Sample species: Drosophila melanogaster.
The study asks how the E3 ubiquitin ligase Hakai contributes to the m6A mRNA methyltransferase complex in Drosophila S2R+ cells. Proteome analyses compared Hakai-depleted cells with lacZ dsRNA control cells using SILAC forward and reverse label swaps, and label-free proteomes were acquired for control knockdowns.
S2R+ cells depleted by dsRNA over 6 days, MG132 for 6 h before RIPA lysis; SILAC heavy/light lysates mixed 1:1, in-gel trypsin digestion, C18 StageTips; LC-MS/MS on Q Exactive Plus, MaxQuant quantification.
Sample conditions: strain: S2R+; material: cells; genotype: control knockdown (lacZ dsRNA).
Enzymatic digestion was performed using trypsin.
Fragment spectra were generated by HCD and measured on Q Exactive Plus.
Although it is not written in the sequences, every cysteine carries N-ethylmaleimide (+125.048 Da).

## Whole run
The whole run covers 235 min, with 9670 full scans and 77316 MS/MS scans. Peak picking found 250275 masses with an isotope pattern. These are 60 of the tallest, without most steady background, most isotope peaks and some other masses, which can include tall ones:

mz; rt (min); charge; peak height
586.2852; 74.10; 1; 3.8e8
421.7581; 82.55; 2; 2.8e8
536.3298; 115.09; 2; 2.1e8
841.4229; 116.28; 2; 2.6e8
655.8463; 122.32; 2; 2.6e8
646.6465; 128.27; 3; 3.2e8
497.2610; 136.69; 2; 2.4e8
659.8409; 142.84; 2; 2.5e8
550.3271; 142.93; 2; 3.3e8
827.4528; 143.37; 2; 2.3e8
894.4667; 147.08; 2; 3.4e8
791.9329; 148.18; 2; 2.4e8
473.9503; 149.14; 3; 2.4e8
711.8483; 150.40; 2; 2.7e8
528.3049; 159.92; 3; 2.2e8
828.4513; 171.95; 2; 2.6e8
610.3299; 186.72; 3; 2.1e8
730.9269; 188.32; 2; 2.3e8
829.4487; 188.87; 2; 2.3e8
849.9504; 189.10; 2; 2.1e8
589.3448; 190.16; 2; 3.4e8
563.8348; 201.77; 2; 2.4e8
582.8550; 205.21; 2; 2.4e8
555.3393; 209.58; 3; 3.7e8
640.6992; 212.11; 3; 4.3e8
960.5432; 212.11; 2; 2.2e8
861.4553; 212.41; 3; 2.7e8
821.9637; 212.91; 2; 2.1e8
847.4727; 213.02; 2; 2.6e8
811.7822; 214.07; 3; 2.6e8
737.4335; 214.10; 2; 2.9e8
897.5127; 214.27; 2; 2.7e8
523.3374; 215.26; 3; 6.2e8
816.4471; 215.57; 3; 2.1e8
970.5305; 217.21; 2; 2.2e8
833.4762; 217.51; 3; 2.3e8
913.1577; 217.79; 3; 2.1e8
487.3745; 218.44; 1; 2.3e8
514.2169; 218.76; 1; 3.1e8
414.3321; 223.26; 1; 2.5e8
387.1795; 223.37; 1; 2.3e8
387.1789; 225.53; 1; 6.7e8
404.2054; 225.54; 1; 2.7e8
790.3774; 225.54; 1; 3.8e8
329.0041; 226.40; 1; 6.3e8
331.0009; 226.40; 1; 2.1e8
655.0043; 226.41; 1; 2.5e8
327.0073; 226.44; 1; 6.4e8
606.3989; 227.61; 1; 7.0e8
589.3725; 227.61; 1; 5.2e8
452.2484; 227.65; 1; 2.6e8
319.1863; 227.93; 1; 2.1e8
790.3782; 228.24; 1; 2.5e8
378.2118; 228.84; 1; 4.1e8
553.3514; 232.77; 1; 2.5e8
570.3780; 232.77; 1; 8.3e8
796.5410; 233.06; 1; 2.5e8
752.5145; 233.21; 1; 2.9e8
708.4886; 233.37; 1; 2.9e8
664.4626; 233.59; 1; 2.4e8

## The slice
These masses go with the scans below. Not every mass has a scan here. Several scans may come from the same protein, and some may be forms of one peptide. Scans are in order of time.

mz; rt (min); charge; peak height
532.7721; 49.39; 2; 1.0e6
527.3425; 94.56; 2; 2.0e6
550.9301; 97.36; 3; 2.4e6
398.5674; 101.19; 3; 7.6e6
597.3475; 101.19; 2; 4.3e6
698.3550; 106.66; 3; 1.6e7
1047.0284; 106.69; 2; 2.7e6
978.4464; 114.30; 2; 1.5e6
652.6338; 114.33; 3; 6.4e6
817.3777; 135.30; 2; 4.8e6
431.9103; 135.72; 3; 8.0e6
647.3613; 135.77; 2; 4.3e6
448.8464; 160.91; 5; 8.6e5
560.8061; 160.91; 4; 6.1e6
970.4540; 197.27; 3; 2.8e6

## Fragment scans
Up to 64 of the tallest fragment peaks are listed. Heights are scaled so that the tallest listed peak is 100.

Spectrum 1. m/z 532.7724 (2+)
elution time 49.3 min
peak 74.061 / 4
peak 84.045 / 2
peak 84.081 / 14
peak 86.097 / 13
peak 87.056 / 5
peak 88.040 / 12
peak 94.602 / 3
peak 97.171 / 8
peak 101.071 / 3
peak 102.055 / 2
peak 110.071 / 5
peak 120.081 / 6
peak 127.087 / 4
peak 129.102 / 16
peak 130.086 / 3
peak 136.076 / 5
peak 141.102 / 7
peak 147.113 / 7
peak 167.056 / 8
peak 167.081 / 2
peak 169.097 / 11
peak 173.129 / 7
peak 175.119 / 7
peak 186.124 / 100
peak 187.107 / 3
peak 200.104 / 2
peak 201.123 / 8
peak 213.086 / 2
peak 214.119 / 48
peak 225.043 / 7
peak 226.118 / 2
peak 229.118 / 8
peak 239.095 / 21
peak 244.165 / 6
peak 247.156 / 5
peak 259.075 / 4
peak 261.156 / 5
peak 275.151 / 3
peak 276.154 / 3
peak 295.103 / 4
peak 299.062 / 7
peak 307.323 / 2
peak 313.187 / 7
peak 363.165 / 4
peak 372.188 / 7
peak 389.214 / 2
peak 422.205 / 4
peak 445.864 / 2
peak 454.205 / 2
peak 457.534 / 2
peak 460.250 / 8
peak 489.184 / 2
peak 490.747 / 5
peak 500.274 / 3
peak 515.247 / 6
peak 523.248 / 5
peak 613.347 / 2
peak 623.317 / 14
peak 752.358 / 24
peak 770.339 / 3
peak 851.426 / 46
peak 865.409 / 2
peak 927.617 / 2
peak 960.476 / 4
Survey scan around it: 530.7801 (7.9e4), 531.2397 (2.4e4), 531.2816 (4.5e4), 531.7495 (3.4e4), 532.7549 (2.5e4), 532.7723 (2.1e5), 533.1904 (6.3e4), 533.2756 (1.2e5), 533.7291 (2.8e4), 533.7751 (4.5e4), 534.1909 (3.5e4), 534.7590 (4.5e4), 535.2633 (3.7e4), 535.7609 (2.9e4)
Peptide call: NVVEYAQNK (near certain)
Source protein: LD32453p (Q4QQB8)
Annotation:
* 147.113 = y1
* 261.156 = y2
* 389.214 = y3
* 460.250 = y4
* 623.317 = y5
* 752.358 = y6
* 851.426 = y7
* 214.119 = b2
* 313.187 = b3
* 129.102 = y1-18
* 130.086 = y1-17
* 372.188 = y3-17
* 87.056 = a1
* 186.124 = a2
* 200.104 = int(AQ)
* 201.123 = int(VE-28)
* 229.118 = int(VE)
* 363.165 = int(YAQ)
* 84.045 = Imm-E-18
* 84.081 = Imm-K-17
* 101.071 = Imm-Q
* 102.055 = Imm-E
* 136.076 = Imm-Y

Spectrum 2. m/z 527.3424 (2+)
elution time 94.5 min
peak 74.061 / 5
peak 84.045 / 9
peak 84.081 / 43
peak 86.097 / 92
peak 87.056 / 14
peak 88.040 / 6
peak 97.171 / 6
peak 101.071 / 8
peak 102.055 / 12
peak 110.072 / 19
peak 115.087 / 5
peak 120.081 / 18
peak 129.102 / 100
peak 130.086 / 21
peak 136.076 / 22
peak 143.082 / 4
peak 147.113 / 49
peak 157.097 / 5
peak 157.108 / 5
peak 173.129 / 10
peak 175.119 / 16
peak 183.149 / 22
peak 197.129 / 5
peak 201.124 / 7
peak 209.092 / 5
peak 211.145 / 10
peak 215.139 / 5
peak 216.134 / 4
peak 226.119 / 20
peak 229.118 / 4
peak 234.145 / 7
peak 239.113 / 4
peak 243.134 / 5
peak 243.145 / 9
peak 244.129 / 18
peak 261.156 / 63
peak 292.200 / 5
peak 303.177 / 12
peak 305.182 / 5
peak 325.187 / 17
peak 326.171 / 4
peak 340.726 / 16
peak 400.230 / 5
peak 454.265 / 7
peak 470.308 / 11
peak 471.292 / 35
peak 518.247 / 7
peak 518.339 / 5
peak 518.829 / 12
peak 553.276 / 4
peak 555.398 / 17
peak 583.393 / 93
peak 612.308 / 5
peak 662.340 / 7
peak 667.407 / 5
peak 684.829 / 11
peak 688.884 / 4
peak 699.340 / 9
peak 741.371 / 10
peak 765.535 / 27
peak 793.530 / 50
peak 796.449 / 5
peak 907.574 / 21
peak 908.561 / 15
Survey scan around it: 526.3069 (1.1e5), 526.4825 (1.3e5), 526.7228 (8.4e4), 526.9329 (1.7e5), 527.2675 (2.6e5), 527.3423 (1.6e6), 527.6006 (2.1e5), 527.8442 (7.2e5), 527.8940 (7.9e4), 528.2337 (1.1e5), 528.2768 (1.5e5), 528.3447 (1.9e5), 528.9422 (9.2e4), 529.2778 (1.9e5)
Peptide call: RVTLIPINK (likely)
Source protein: LD32453p (Q4QQB8), if the peptide is right
Annotation:
* 147.113 = y1
* 261.156 = y2
* 471.292 = y4
* 470.308 = b4
* 583.393 = b5
* 292.200 = b5(2+)
* 340.726 = b6(2+)
* 793.530 = b7
* 907.574 = b8
* 129.102 = y1-18
* 130.086 = y1-17
* 243.145 = y2-18
* 244.129 = y2-17
* 454.265 = y4-17
* 555.398 = a5
* 765.535 = a7
* 518.339 = p-18(2+)
* 518.829 = p-17(2+)
* 173.129 = int(VT-28)
* 183.149 = int(IP-28)
* 197.129 = int(TL-18)
* 201.124 = int(VT)
* 211.145 = int(IP)
* 215.139 = int(TL)
* 325.187 = int(PIN)
* 74.061 = Imm-T
* 84.081 = Imm-K-17
* 86.097 = Imm-L/I
* 87.056 = Imm-N

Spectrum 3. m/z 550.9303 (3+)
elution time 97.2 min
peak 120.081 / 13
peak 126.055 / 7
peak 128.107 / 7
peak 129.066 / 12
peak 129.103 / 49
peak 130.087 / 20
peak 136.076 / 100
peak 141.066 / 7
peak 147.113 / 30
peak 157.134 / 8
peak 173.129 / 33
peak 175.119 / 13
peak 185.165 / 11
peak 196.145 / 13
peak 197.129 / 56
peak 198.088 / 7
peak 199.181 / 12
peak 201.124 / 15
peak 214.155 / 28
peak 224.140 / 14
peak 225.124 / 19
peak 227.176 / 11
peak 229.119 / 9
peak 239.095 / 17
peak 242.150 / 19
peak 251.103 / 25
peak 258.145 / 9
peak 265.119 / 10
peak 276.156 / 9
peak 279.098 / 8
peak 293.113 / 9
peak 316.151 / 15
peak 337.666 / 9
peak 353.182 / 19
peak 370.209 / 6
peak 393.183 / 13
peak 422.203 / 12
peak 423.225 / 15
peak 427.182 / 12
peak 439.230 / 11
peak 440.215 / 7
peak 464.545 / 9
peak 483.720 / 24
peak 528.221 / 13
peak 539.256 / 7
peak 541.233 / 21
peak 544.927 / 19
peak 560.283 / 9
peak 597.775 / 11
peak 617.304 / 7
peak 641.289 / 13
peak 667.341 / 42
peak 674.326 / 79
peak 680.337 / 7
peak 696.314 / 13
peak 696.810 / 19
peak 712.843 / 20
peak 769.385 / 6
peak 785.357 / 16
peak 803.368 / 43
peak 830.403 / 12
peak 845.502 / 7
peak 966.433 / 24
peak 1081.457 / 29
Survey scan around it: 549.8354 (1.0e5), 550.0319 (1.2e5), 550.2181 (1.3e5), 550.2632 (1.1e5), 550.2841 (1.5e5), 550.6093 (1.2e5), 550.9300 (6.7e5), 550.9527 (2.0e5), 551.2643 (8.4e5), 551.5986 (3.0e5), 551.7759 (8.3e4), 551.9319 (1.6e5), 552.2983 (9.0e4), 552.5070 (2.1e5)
Peptide call: QLQSLDYEGGHFEK (near certain)
Source protein: LD32453p (Q4QQB8)
Annotation:
* 147.113 = y1
* 276.156 = y2
* 423.225 = y3
* 560.283 = y4
* 617.304 = y5
* 674.326 = y6
* 337.666 = y6(2+)
* 803.368 = y7
* 966.433 = y8
* 483.720 = y8(2+)
* 1081.457 = y9
* 541.233 = y9(2+)
* 597.775 = y10(2+)
* 641.289 = y11(2+)
* 242.150 = b2
* 370.209 = b3
* 129.103 = y1-18
* 130.087 = y1-17
* 258.145 = y2-18
* 785.357 = y7-18
* 393.183 = y7-18(2+)
* 696.314 = y12-18(2+)
* 696.810 = y12-17(2+)
* 224.140 = b2-18
* 225.124 = b2-17
* 353.182 = b3-17
* 439.230 = b4-18
* 440.215 = b4-17
* 667.341 = b6-18
* 830.403 = b7-18
* 214.155 = a2
* 544.927 = p-18(3+)
* 173.129 = int(SL-28)
* 201.124 = int(SL)
* 229.119 = int(LD)
* 251.103 = int(DY-28)
* 265.119 = int(YE-28)
* 279.098 = int(DY)
* 293.113 = int(YE)
* 316.151 = int(SLD)
* 120.081 = Imm-F
* 136.076 = Imm-Y

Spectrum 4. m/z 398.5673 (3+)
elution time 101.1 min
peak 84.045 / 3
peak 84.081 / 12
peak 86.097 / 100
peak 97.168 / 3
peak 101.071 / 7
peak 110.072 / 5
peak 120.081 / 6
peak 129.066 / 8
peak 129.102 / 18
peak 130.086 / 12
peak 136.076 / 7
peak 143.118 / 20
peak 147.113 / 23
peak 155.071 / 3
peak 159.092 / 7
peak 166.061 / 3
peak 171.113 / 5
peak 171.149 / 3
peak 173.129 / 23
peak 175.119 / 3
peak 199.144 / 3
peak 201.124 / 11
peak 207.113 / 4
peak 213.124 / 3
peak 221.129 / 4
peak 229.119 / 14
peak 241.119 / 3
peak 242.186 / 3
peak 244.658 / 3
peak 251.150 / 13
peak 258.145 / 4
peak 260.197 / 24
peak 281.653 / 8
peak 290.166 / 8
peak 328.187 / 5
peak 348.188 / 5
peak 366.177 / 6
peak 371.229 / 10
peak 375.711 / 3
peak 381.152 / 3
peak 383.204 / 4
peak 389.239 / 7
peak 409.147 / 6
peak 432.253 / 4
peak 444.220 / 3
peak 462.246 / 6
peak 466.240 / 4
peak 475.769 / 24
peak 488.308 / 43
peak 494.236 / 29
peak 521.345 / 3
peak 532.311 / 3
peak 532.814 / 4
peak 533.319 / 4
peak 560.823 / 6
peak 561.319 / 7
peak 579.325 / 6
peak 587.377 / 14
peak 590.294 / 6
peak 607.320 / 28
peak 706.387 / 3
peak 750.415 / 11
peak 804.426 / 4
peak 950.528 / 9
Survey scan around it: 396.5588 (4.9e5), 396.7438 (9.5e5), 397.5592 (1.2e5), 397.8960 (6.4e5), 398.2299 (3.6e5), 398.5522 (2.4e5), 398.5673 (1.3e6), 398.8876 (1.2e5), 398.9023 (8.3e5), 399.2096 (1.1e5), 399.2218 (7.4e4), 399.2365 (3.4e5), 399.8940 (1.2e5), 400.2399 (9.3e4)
Peptide call: LHDQLVVEIK (near certain)
Source protein: LD32453p (Q4QQB8)
Annotation:
* 147.113 = y1
* 260.197 = y2
* 389.239 = y3
* 488.308 = y4
* 244.658 = y4(2+)
* 587.377 = y5
* 251.150 = b2
* 366.177 = b3
* 494.236 = b4
* 607.320 = b5
* 706.387 = b6
* 129.102 = y1-18
* 130.086 = y1-17
* 242.186 = y2-18
* 371.229 = y3-18
* 590.294 = b5-17
* 466.240 = a4
* 579.325 = a5
* 171.149 = int(VV-28)
* 199.144 = int(VV)
* 201.124 = int(VE-28)
* 229.119 = int(VE)
* 328.187 = int(VVE)
* 381.152 = int(HDQ)
* 84.045 = Imm-E-18
* 84.081 = Imm-K-17
* 86.097 = Imm-L/I
* 101.071 = Imm-Q
* 110.072 = Imm-H

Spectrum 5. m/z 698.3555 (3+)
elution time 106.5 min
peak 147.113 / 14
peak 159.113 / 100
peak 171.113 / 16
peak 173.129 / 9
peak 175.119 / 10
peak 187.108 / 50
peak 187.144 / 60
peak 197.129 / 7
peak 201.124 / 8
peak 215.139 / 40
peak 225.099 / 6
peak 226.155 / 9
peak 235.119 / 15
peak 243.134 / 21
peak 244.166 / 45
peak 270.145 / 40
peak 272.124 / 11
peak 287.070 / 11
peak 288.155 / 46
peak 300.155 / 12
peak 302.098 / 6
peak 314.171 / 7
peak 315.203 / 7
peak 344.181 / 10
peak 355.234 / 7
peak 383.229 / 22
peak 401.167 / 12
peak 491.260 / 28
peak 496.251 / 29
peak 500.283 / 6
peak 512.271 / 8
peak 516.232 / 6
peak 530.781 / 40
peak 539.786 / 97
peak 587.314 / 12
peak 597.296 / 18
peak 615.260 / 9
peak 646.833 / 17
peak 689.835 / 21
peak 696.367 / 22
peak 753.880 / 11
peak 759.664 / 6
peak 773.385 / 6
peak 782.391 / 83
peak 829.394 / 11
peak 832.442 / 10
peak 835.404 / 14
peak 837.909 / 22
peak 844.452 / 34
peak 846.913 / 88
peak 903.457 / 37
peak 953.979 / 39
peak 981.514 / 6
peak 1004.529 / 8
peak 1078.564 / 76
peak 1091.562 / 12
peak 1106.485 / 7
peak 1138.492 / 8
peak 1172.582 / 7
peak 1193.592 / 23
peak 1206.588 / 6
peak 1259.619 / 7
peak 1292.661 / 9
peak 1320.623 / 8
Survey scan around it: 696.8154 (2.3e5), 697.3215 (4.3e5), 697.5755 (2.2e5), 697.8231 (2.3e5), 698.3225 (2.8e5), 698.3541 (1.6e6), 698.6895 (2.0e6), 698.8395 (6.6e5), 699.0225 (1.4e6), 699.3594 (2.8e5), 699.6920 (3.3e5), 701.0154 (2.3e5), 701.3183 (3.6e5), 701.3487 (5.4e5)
Peptide call: SVTLEGDVVDPHGTVSGGAAPK (near certain)
Source protein: LD32453p (Q4QQB8)
Annotation:
* 147.113 = y1
* 244.166 = y2
* 315.203 = y3
* 500.283 = y6
* 844.452 = y10
* 981.514 = y11
* 491.260 = y11(2+)
* 1078.564 = y12
* 539.786 = y12(2+)
* 1193.592 = y13
* 597.296 = y13(2+)
* 1292.661 = y14
* 646.833 = y14(2+)
* 696.367 = y15(2+)
* 782.391 = y17(2+)
* 846.913 = y18(2+)
* 903.457 = y19(2+)
* 953.979 = y20(2+)
* 187.108 = b2
* 288.155 = b3
* 753.880 = b15(2+)
* 226.155 = y2-18
* 530.781 = y12-18(2+)
* 773.385 = y17-18(2+)
* 837.909 = y18-18(2+)
* 270.145 = b3-18
* 383.229 = b4-18
* 512.271 = b5-18
* 159.113 = a2
* 173.129 = int(VT-28)
* 187.144 = int(TL-28)
* 197.129 = int(TL-18)
* 201.124 = int(VT)
* 215.139 = int(TL)
* 235.119 = int(PH)
* 243.134 = int(LE)
* 272.124 = int(GDV)
* 300.155 = int(LEG)
* 302.098 = int(EGD)
* 314.171 = int(DVV)
* 344.181 = int(TLE)
* 401.167 = int(EGDV)

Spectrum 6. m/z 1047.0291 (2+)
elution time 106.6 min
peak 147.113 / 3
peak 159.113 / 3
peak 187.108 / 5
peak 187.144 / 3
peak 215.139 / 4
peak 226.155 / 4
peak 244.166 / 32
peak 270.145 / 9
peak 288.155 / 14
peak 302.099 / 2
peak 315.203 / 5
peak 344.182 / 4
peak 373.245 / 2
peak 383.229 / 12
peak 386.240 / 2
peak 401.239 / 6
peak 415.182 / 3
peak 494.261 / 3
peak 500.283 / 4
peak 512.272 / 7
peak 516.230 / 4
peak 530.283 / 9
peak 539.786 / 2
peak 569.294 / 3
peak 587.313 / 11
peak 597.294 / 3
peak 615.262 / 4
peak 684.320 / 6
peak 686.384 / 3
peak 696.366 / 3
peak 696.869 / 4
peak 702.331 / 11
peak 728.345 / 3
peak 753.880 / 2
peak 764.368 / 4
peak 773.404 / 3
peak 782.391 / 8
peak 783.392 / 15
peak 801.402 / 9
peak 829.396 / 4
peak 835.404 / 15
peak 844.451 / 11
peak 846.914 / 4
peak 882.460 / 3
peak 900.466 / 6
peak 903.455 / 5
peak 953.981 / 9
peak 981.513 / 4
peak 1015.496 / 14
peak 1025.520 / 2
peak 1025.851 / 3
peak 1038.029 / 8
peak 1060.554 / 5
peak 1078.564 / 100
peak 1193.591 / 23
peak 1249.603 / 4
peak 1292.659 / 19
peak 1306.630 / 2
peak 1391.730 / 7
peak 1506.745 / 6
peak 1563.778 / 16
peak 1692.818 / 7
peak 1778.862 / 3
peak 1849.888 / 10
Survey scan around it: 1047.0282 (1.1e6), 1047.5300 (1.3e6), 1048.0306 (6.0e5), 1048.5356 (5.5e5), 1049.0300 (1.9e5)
Same neutral mass as scan 5, in a different charge state and at about the same time. Recurring here: scan 5's y13, y13(2+), y14, y15(2+), y17(2+), y18(2+), y19(2+) and y20(2+).
Peptide call: SVTLEGDVVDPHGTVSGGAAPK (near certain)
Source protein: LD32453p (Q4QQB8)
Annotation:
* 147.113 = y1
* 244.166 = y2
* 315.203 = y3
* 386.240 = y4
* 500.283 = y6
* 686.384 = y8
* 844.451 = y10
* 981.513 = y11
* 1078.564 = y12
* 539.786 = y12(2+)
* 1193.591 = y13
* 597.294 = y13(2+)
* 1292.659 = y14
* 1391.730 = y15
* 696.366 = y15(2+)
* 1563.778 = y17
* 782.391 = y17(2+)
* 1692.818 = y18
* 846.914 = y18(2+)
* 903.455 = y19(2+)
* 953.981 = y20(2+)
* 187.108 = b2
* 288.155 = b3
* 401.239 = b4
* 530.283 = b5
* 702.331 = b7
* 801.402 = b8
* 900.466 = b9
* 1015.496 = b10
* 1249.603 = b12
* 1306.630 = b13
* 1506.745 = b15
* 753.880 = b15(2+)
* 1778.862 = b19
* 1849.888 = b20
* 226.155 = y2-18
* 1060.554 = y12-18
* 270.145 = b3-18
* 383.229 = b4-18
* 512.272 = b5-18
* 569.294 = b6-18
* 684.320 = b7-18
* 783.392 = b8-18
* 882.460 = b9-18
* 159.113 = a2
* 373.245 = a4
* 773.404 = a8
* 1038.029 = p-18(2+)
* 187.144 = int(TL-28)
* 215.139 = int(TL)
* 302.099 = int(EGD)
* 344.182 = int(TLE)
* 415.182 = int(LEGD)
* 696.869 = y15(2+) M+1

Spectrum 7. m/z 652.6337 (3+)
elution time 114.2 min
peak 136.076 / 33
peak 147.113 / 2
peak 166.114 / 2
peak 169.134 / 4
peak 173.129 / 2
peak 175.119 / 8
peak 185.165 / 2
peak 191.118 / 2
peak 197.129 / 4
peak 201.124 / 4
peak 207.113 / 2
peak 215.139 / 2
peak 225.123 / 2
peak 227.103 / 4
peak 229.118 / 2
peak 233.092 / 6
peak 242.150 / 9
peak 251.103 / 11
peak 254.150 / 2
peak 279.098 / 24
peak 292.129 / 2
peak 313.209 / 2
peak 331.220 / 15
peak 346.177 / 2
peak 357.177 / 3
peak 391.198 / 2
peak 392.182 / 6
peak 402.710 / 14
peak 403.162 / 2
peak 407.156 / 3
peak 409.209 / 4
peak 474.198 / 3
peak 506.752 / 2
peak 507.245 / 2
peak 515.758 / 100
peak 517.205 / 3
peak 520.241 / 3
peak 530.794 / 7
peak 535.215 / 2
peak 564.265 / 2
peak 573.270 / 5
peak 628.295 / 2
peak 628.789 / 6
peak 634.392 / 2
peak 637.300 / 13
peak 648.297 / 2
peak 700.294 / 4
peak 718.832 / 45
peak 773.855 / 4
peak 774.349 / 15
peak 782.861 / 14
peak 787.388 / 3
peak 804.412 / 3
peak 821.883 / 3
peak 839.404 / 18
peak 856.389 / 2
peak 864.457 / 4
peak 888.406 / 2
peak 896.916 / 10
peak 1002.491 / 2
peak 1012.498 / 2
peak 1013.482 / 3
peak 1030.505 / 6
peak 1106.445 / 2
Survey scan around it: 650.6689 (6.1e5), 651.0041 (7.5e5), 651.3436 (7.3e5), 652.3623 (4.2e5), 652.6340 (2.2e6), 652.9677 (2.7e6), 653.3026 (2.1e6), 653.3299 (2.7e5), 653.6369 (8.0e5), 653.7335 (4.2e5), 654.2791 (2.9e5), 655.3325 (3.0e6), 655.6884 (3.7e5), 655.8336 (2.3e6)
Peptide call: YDLQYQDPEPNFDRR (near certain)
Source protein: LD32453p (Q4QQB8)
Annotation:
* 175.119 = y1
* 331.220 = y2
* 166.114 = y2(2+)
* 804.412 = y6
* 402.710 = y6(2+)
* 1030.505 = y8
* 515.758 = y8(2+)
* 573.270 = y9(2+)
* 637.300 = y10(2+)
* 718.832 = y11(2+)
* 782.861 = y12(2+)
* 839.404 = y13(2+)
* 896.916 = y14(2+)
* 279.098 = b2
* 392.182 = b3
* 520.241 = b4
* 313.209 = y2-18
* 787.388 = y6-17
* 1012.498 = y8-18
* 1013.482 = y8-17
* 506.752 = y8-18(2+)
* 507.245 = y8-17(2+)
* 564.265 = y9-18(2+)
* 628.295 = y10-18(2+)
* 628.789 = y10-17(2+)
* 773.855 = y12-18(2+)
* 774.349 = y12-17(2+)
* 888.406 = y14-17(2+)
* 251.103 = a2
* 201.124 = int(DL-28)
* 227.103 = int(PE)
* 229.118 = int(DL)
* 242.150 = int(LQ)
* 292.129 = int(QY)
* 357.177 = int(DLQ)
* 407.156 = int(YQD)
* 474.198 = int(PNFD)
* 535.215 = int(QYQD)
* 700.294 = int(PEPNFD)
* 136.076 = Imm-Y

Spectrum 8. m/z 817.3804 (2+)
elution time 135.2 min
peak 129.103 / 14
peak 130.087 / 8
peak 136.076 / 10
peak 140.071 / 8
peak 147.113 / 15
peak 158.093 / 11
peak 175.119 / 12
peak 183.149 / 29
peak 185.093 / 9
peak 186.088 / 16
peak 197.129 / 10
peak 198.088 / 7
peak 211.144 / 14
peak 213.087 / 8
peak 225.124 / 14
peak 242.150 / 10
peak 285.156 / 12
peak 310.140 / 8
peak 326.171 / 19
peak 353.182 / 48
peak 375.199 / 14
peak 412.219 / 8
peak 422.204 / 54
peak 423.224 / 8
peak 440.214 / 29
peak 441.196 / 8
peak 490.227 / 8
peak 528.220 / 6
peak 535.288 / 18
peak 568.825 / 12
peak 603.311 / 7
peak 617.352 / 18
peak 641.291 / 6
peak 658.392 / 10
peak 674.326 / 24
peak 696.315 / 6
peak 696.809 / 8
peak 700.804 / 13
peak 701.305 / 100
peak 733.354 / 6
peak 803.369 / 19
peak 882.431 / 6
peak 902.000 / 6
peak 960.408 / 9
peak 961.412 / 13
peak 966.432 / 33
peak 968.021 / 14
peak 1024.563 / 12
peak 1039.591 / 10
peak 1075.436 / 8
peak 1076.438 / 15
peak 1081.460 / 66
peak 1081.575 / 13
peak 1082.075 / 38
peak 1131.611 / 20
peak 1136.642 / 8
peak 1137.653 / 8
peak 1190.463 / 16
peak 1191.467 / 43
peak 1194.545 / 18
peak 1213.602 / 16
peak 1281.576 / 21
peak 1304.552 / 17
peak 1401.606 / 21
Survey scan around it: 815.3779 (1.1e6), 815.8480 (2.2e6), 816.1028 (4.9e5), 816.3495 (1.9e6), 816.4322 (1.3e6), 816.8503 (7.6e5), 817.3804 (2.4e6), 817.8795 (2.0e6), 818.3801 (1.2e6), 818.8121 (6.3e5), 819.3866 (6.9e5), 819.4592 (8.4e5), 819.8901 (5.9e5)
Against scan 3, the neutral mass is about 17.02 Da lighter. Recurring here: that scan's y1, y3, y6, y7, y8, y9 and y11(2+). Shifted by that mass: that scan's b2 to 225.124, b3 to 353.182.
Peptide call: (pyro)-QLQSLDYEGGHFEK (near certain)
Source protein: LD32453p (Q4QQB8)
Annotation:
* 147.113 = y1
* 423.224 = y3
* 674.326 = y6
* 803.369 = y7
* 966.432 = y8
* 1081.460 = y9
* 1194.545 = y10
* 1281.576 = y11
* 641.291 = y11(2+)
* 225.124 = b2
* 353.182 = b3
* 440.214 = b4
* 129.103 = y1-18
* 130.087 = y1-17
* 696.315 = y12-18(2+)
* 696.809 = y12-17(2+)
* 422.204 = b4-18
* 535.288 = b5-18
* 197.129 = a2
* 412.219 = a4
* 136.076 = Imm-Y
Probable co-eluting peptide: ETPLDDCELDAER/2 at m/z 815.85, with y1 175.119, y3 375.199, y4 490.227, y5 603.311, y7 960.408, y8 1075.436, y9 1190.463

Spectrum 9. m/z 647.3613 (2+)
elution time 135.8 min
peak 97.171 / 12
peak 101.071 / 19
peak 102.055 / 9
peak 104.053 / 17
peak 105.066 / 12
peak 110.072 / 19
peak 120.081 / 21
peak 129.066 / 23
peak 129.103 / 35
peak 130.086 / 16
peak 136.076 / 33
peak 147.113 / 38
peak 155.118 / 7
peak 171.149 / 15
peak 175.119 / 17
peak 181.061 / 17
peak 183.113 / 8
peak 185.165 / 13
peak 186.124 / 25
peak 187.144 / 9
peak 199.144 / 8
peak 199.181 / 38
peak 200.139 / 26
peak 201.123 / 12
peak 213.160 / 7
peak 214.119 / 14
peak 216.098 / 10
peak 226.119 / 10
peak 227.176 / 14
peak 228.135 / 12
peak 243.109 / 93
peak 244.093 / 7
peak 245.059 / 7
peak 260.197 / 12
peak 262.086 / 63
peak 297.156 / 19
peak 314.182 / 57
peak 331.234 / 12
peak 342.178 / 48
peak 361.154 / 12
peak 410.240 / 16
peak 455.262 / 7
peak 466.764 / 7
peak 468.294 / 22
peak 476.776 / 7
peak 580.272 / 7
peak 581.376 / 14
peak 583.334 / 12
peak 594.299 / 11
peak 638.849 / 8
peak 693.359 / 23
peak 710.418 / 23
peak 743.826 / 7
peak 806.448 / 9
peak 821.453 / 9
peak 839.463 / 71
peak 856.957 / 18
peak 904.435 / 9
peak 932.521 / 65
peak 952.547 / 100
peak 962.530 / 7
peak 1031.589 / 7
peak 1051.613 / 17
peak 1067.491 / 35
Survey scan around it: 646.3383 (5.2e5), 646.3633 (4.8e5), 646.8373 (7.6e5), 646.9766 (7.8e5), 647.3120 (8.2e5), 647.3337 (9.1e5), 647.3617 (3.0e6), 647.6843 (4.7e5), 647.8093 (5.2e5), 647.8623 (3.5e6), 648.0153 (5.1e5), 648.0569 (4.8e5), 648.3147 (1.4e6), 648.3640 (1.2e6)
Peptide call: GANVLEELHAIK (near certain)
Source protein: LD32453p (Q4QQB8)
Annotation:
* 147.113 = y1
* 260.197 = y2
* 331.234 = y3
* 468.294 = y4
* 581.376 = y5
* 710.418 = y6
* 839.463 = y7
* 952.547 = y8
* 476.776 = y8(2+)
* 1051.613 = y9
* 583.334 = y10(2+)
* 129.066 = b2
* 243.109 = b3
* 342.178 = b4
* 455.262 = b5
* 129.103 = y1-18
* 130.086 = y1-17
* 821.453 = y7-18
* 101.071 = a2
* 314.182 = a4
* 638.849 = p-17(2+)
* 185.165 = int(VL-28)
* 186.124 = int(NV-28)
* 213.160 = int(VL)
* 214.119 = int(NV)
* 102.055 = Imm-E
* 110.072 = Imm-H

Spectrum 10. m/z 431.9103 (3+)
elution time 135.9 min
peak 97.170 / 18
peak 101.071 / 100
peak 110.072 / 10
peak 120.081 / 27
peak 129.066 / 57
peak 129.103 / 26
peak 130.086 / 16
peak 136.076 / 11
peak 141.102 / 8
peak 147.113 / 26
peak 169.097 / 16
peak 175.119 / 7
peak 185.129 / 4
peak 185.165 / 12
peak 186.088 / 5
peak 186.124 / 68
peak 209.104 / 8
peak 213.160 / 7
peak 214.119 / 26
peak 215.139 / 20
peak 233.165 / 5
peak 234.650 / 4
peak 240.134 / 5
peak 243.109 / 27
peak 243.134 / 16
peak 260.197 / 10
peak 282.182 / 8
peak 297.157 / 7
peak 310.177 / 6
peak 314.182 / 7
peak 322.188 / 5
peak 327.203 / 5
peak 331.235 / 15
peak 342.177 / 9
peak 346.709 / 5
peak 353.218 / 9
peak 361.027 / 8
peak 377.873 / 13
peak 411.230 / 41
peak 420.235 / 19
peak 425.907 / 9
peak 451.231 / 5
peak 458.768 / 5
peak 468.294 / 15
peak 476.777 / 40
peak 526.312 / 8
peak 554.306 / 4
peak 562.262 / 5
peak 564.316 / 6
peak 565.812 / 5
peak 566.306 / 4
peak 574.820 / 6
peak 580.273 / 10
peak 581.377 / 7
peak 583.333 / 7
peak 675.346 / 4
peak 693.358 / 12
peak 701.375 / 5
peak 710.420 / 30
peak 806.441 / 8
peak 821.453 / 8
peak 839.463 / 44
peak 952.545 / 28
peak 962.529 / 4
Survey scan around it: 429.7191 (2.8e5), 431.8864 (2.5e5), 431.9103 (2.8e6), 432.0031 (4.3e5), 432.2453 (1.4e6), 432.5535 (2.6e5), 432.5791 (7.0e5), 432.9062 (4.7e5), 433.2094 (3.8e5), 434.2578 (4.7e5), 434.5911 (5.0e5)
The same neutral mass as scan 9, at another charge and at about the same time. The peaks in common include scan 9's y3, y4, y5, y6, y7, y8, y8(2+) and y10(2+).
Peptide call: GANVLEELHAIK (near certain)
Source protein: LD32453p (Q4QQB8)
Annotation:
* 147.113 = y1
* 260.197 = y2
* 331.235 = y3
* 468.294 = y4
* 234.650 = y4(2+)
* 581.377 = y5
* 710.420 = y6
* 839.463 = y7
* 420.235 = y7(2+)
* 952.545 = y8
* 476.777 = y8(2+)
* 526.312 = y9(2+)
* 583.333 = y10(2+)
* 129.066 = b2
* 243.109 = b3
* 342.177 = b4
* 129.103 = y1-18
* 130.086 = y1-17
* 346.709 = y6-18(2+)
* 821.453 = y7-18
* 411.230 = y7-18(2+)
* 574.820 = y10-17(2+)
* 101.071 = a2
* 314.182 = a4
* 425.907 = p-18(3+)
* 185.129 = int(AI)
* 185.165 = int(VL-28)
* 186.088 = int(AN)
* 186.124 = int(NV-28)
* 209.104 = int(HA)
* 213.160 = int(VL)
* 214.119 = int(NV)
* 215.139 = int(LE-28)
* 243.134 = int(LE)
* 322.188 = int(LHA)
* 327.203 = int(NVL)
* 451.231 = int(ELHA)
* 110.072 = Imm-H

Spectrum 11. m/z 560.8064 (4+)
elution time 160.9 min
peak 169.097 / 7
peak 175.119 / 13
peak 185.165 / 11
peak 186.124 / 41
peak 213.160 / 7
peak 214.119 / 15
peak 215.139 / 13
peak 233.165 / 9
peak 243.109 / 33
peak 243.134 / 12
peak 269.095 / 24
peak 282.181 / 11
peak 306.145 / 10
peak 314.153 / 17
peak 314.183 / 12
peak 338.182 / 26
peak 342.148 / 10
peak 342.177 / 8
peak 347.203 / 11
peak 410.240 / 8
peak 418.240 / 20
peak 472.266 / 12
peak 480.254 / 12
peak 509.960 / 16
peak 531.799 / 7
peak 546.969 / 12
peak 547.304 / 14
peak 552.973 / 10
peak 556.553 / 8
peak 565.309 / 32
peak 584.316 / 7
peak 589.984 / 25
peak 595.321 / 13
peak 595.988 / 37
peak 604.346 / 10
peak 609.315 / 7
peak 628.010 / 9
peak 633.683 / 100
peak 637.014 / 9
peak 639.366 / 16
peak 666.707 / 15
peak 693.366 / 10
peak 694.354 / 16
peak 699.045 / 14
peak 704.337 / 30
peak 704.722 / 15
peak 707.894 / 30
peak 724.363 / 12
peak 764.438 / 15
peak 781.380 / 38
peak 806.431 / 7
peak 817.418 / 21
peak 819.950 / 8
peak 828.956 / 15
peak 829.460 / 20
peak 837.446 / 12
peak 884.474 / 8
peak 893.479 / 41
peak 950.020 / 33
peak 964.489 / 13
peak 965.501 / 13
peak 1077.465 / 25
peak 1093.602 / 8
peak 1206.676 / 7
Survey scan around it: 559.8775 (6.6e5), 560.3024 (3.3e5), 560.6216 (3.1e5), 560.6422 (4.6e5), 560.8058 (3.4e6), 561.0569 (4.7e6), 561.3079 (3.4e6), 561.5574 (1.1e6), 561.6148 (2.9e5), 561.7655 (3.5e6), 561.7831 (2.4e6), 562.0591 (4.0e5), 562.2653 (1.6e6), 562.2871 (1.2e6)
Compared with scan 10, the neutral mass is about 946.49 Da heavier. The peaks in common include that scan's b3 and b4. Shifted by that mass, divided by the ion's charge: scan 10's y1 to 1093.602 (y8 here), y2 to 1206.676 (y9 here), y4(2+) to 707.894 (y11(2+) here), y7(2+) to 893.479 (y14(2+) here), y8(2+) to 950.020 (y15(2+) here).
Peptide call: GANVLEELHAIKQIEKEYR (near certain)
Source protein: LD32453p (Q4QQB8)
Annotation:
* 175.119 = y1
* 338.182 = y2
* 595.321 = y4
* 724.363 = y5
* 837.446 = y6
* 965.501 = y7
* 1093.602 = y8
* 547.304 = y8(2+)
* 1206.676 = y9
* 639.366 = y10(2+)
* 707.894 = y11(2+)
* 472.266 = y11(3+)
* 764.438 = y12(2+)
* 509.960 = y12(3+)
* 828.956 = y13(2+)
* 552.973 = y13(3+)
* 893.479 = y14(2+)
* 595.988 = y14(3+)
* 950.020 = y15(2+)
* 633.683 = y15(3+)
* 666.707 = y16(3+)
* 704.722 = y17(3+)
* 243.109 = b3
* 342.177 = b4
* 819.950 = y13-18(2+)
* 884.474 = y14-18(2+)
* 565.309 = b11-18(2+)
* 314.183 = a4
* 556.553 = p-17(4+)
* 185.165 = int(VL-28)
* 186.124 = int(NV-28)
* 213.160 = int(VL)
* 214.119 = int(NV)
* 215.139 = int(LE-28)
* 243.134 = int(LE)
* 829.460 = y13(2+) M+1
Probable co-eluting peptide: CLSEFATAR/2 at m/z 561.77, with b2 342.148, y3 347.203, y4 418.240, y6 694.354, y7 781.380

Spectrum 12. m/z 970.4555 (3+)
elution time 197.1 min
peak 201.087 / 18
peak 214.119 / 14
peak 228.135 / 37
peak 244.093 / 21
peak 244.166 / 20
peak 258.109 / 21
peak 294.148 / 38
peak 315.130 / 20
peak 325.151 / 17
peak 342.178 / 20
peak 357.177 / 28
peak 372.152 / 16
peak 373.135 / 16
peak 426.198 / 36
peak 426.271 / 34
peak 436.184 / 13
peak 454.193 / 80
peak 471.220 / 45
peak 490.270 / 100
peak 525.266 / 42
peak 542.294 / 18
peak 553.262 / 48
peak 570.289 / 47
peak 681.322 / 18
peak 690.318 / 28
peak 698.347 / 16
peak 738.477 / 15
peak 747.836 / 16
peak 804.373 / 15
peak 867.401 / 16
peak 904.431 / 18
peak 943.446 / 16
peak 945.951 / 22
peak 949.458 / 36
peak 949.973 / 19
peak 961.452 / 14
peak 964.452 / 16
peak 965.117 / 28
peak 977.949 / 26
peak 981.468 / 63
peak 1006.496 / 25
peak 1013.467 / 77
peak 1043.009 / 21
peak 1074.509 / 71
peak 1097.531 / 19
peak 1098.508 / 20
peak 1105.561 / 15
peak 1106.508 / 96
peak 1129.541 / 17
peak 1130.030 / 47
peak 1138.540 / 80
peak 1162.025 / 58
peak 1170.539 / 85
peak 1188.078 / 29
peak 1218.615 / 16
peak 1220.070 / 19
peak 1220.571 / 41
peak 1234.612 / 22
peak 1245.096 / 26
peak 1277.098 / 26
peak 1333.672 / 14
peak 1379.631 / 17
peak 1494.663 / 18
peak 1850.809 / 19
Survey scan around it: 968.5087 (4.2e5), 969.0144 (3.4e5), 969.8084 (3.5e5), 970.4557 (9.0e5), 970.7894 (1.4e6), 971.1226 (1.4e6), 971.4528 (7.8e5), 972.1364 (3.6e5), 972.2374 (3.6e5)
Peptide call: VGAENVQWAM(ox)SLIDYDRYYEPVM(ox)K (near certain)
Source protein: LD32453p (Q4QQB8)
Annotation:
* 294.148 = y2
* 490.270 = y4
* 1379.631 = y10
* 690.318 = y10(2+)
* 1494.663 = y11
* 747.836 = y11(2+)
* 804.373 = y12(2+)
* 904.431 = y14(2+)
* 977.949 = y15(2+)
* 1013.467 = y16(2+)
* 1106.508 = y17(2+)
* 1170.539 = y18(2+)
* 1220.070 = y19(2+)
* 1277.098 = y20(2+)
* 228.135 = b3
* 357.177 = b4
* 471.220 = b5
* 570.289 = b6
* 698.347 = b7
* 426.271 = y4-64
* 945.951 = y15-64(2+)
* 981.468 = y16-64(2+)
* 1074.509 = y17-64(2+)
* 1138.540 = y18-64(2+)
* 1162.025 = y18-17(2+)
* 1188.078 = y19-64(2+)
* 1245.096 = y20-64(2+)
* 454.193 = b5-17
* 553.262 = b6-17
* 681.322 = b7-17
* 867.401 = b8-17
* 542.294 = a6
* 964.452 = p-18(3+)
* 201.087 = int(AE)
* 214.119 = int(NV)
* 244.093 = int(EN)
* 258.109 = int(GAE)
* 315.130 = int(AEN)
* 342.178 = int(NVQ)
* 372.152 = int(GAEN)
* 1220.571 = y19(2+) M+1

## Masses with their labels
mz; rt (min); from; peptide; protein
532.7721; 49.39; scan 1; NVVEYAQNK; LD32453p (Q4QQB8)
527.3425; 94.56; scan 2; RVTLIPINK (uncertain); LD32453p (Q4QQB8), if the peptide is right
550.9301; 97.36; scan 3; QLQSLDYEGGHFEK; LD32453p (Q4QQB8)
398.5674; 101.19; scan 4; LHDQLVVEIK; LD32453p (Q4QQB8)
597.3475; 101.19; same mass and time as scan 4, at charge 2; LHDQLVVEIK; LD32453p (Q4QQB8)
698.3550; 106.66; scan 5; SVTLEGDVVDPHGTVSGGAAPK; LD32453p (Q4QQB8)
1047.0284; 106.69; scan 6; SVTLEGDVVDPHGTVSGGAAPK; LD32453p (Q4QQB8)
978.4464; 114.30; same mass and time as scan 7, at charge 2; YDLQYQDPEPNFDRR; LD32453p (Q4QQB8)
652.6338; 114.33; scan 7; YDLQYQDPEPNFDRR; LD32453p (Q4QQB8)
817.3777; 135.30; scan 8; (pyro)-QLQSLDYEGGHFEK; LD32453p (Q4QQB8)
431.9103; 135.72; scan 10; GANVLEELHAIK; LD32453p (Q4QQB8)
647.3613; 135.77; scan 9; GANVLEELHAIK; LD32453p (Q4QQB8)
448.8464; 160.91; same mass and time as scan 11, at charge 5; GANVLEELHAIKQIEKEYR; LD32453p (Q4QQB8)
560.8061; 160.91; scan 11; GANVLEELHAIKQIEKEYR; LD32453p (Q4QQB8)
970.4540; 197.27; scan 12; VGAENVQWAM(ox)SLIDYDRYYEPVM(ox)K; LD32453p (Q4QQB8)

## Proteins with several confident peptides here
- Scans 1, 3, 4, 5, 6, 7, 8, 9, 10, 11 and 12: 8 peptides of LD32453p (Q4QQB8). These scans cover residues 461-470, 475-488, 515-529, 598-630 and 658-698 of its 1190 residues. Scan 2 may belong here too.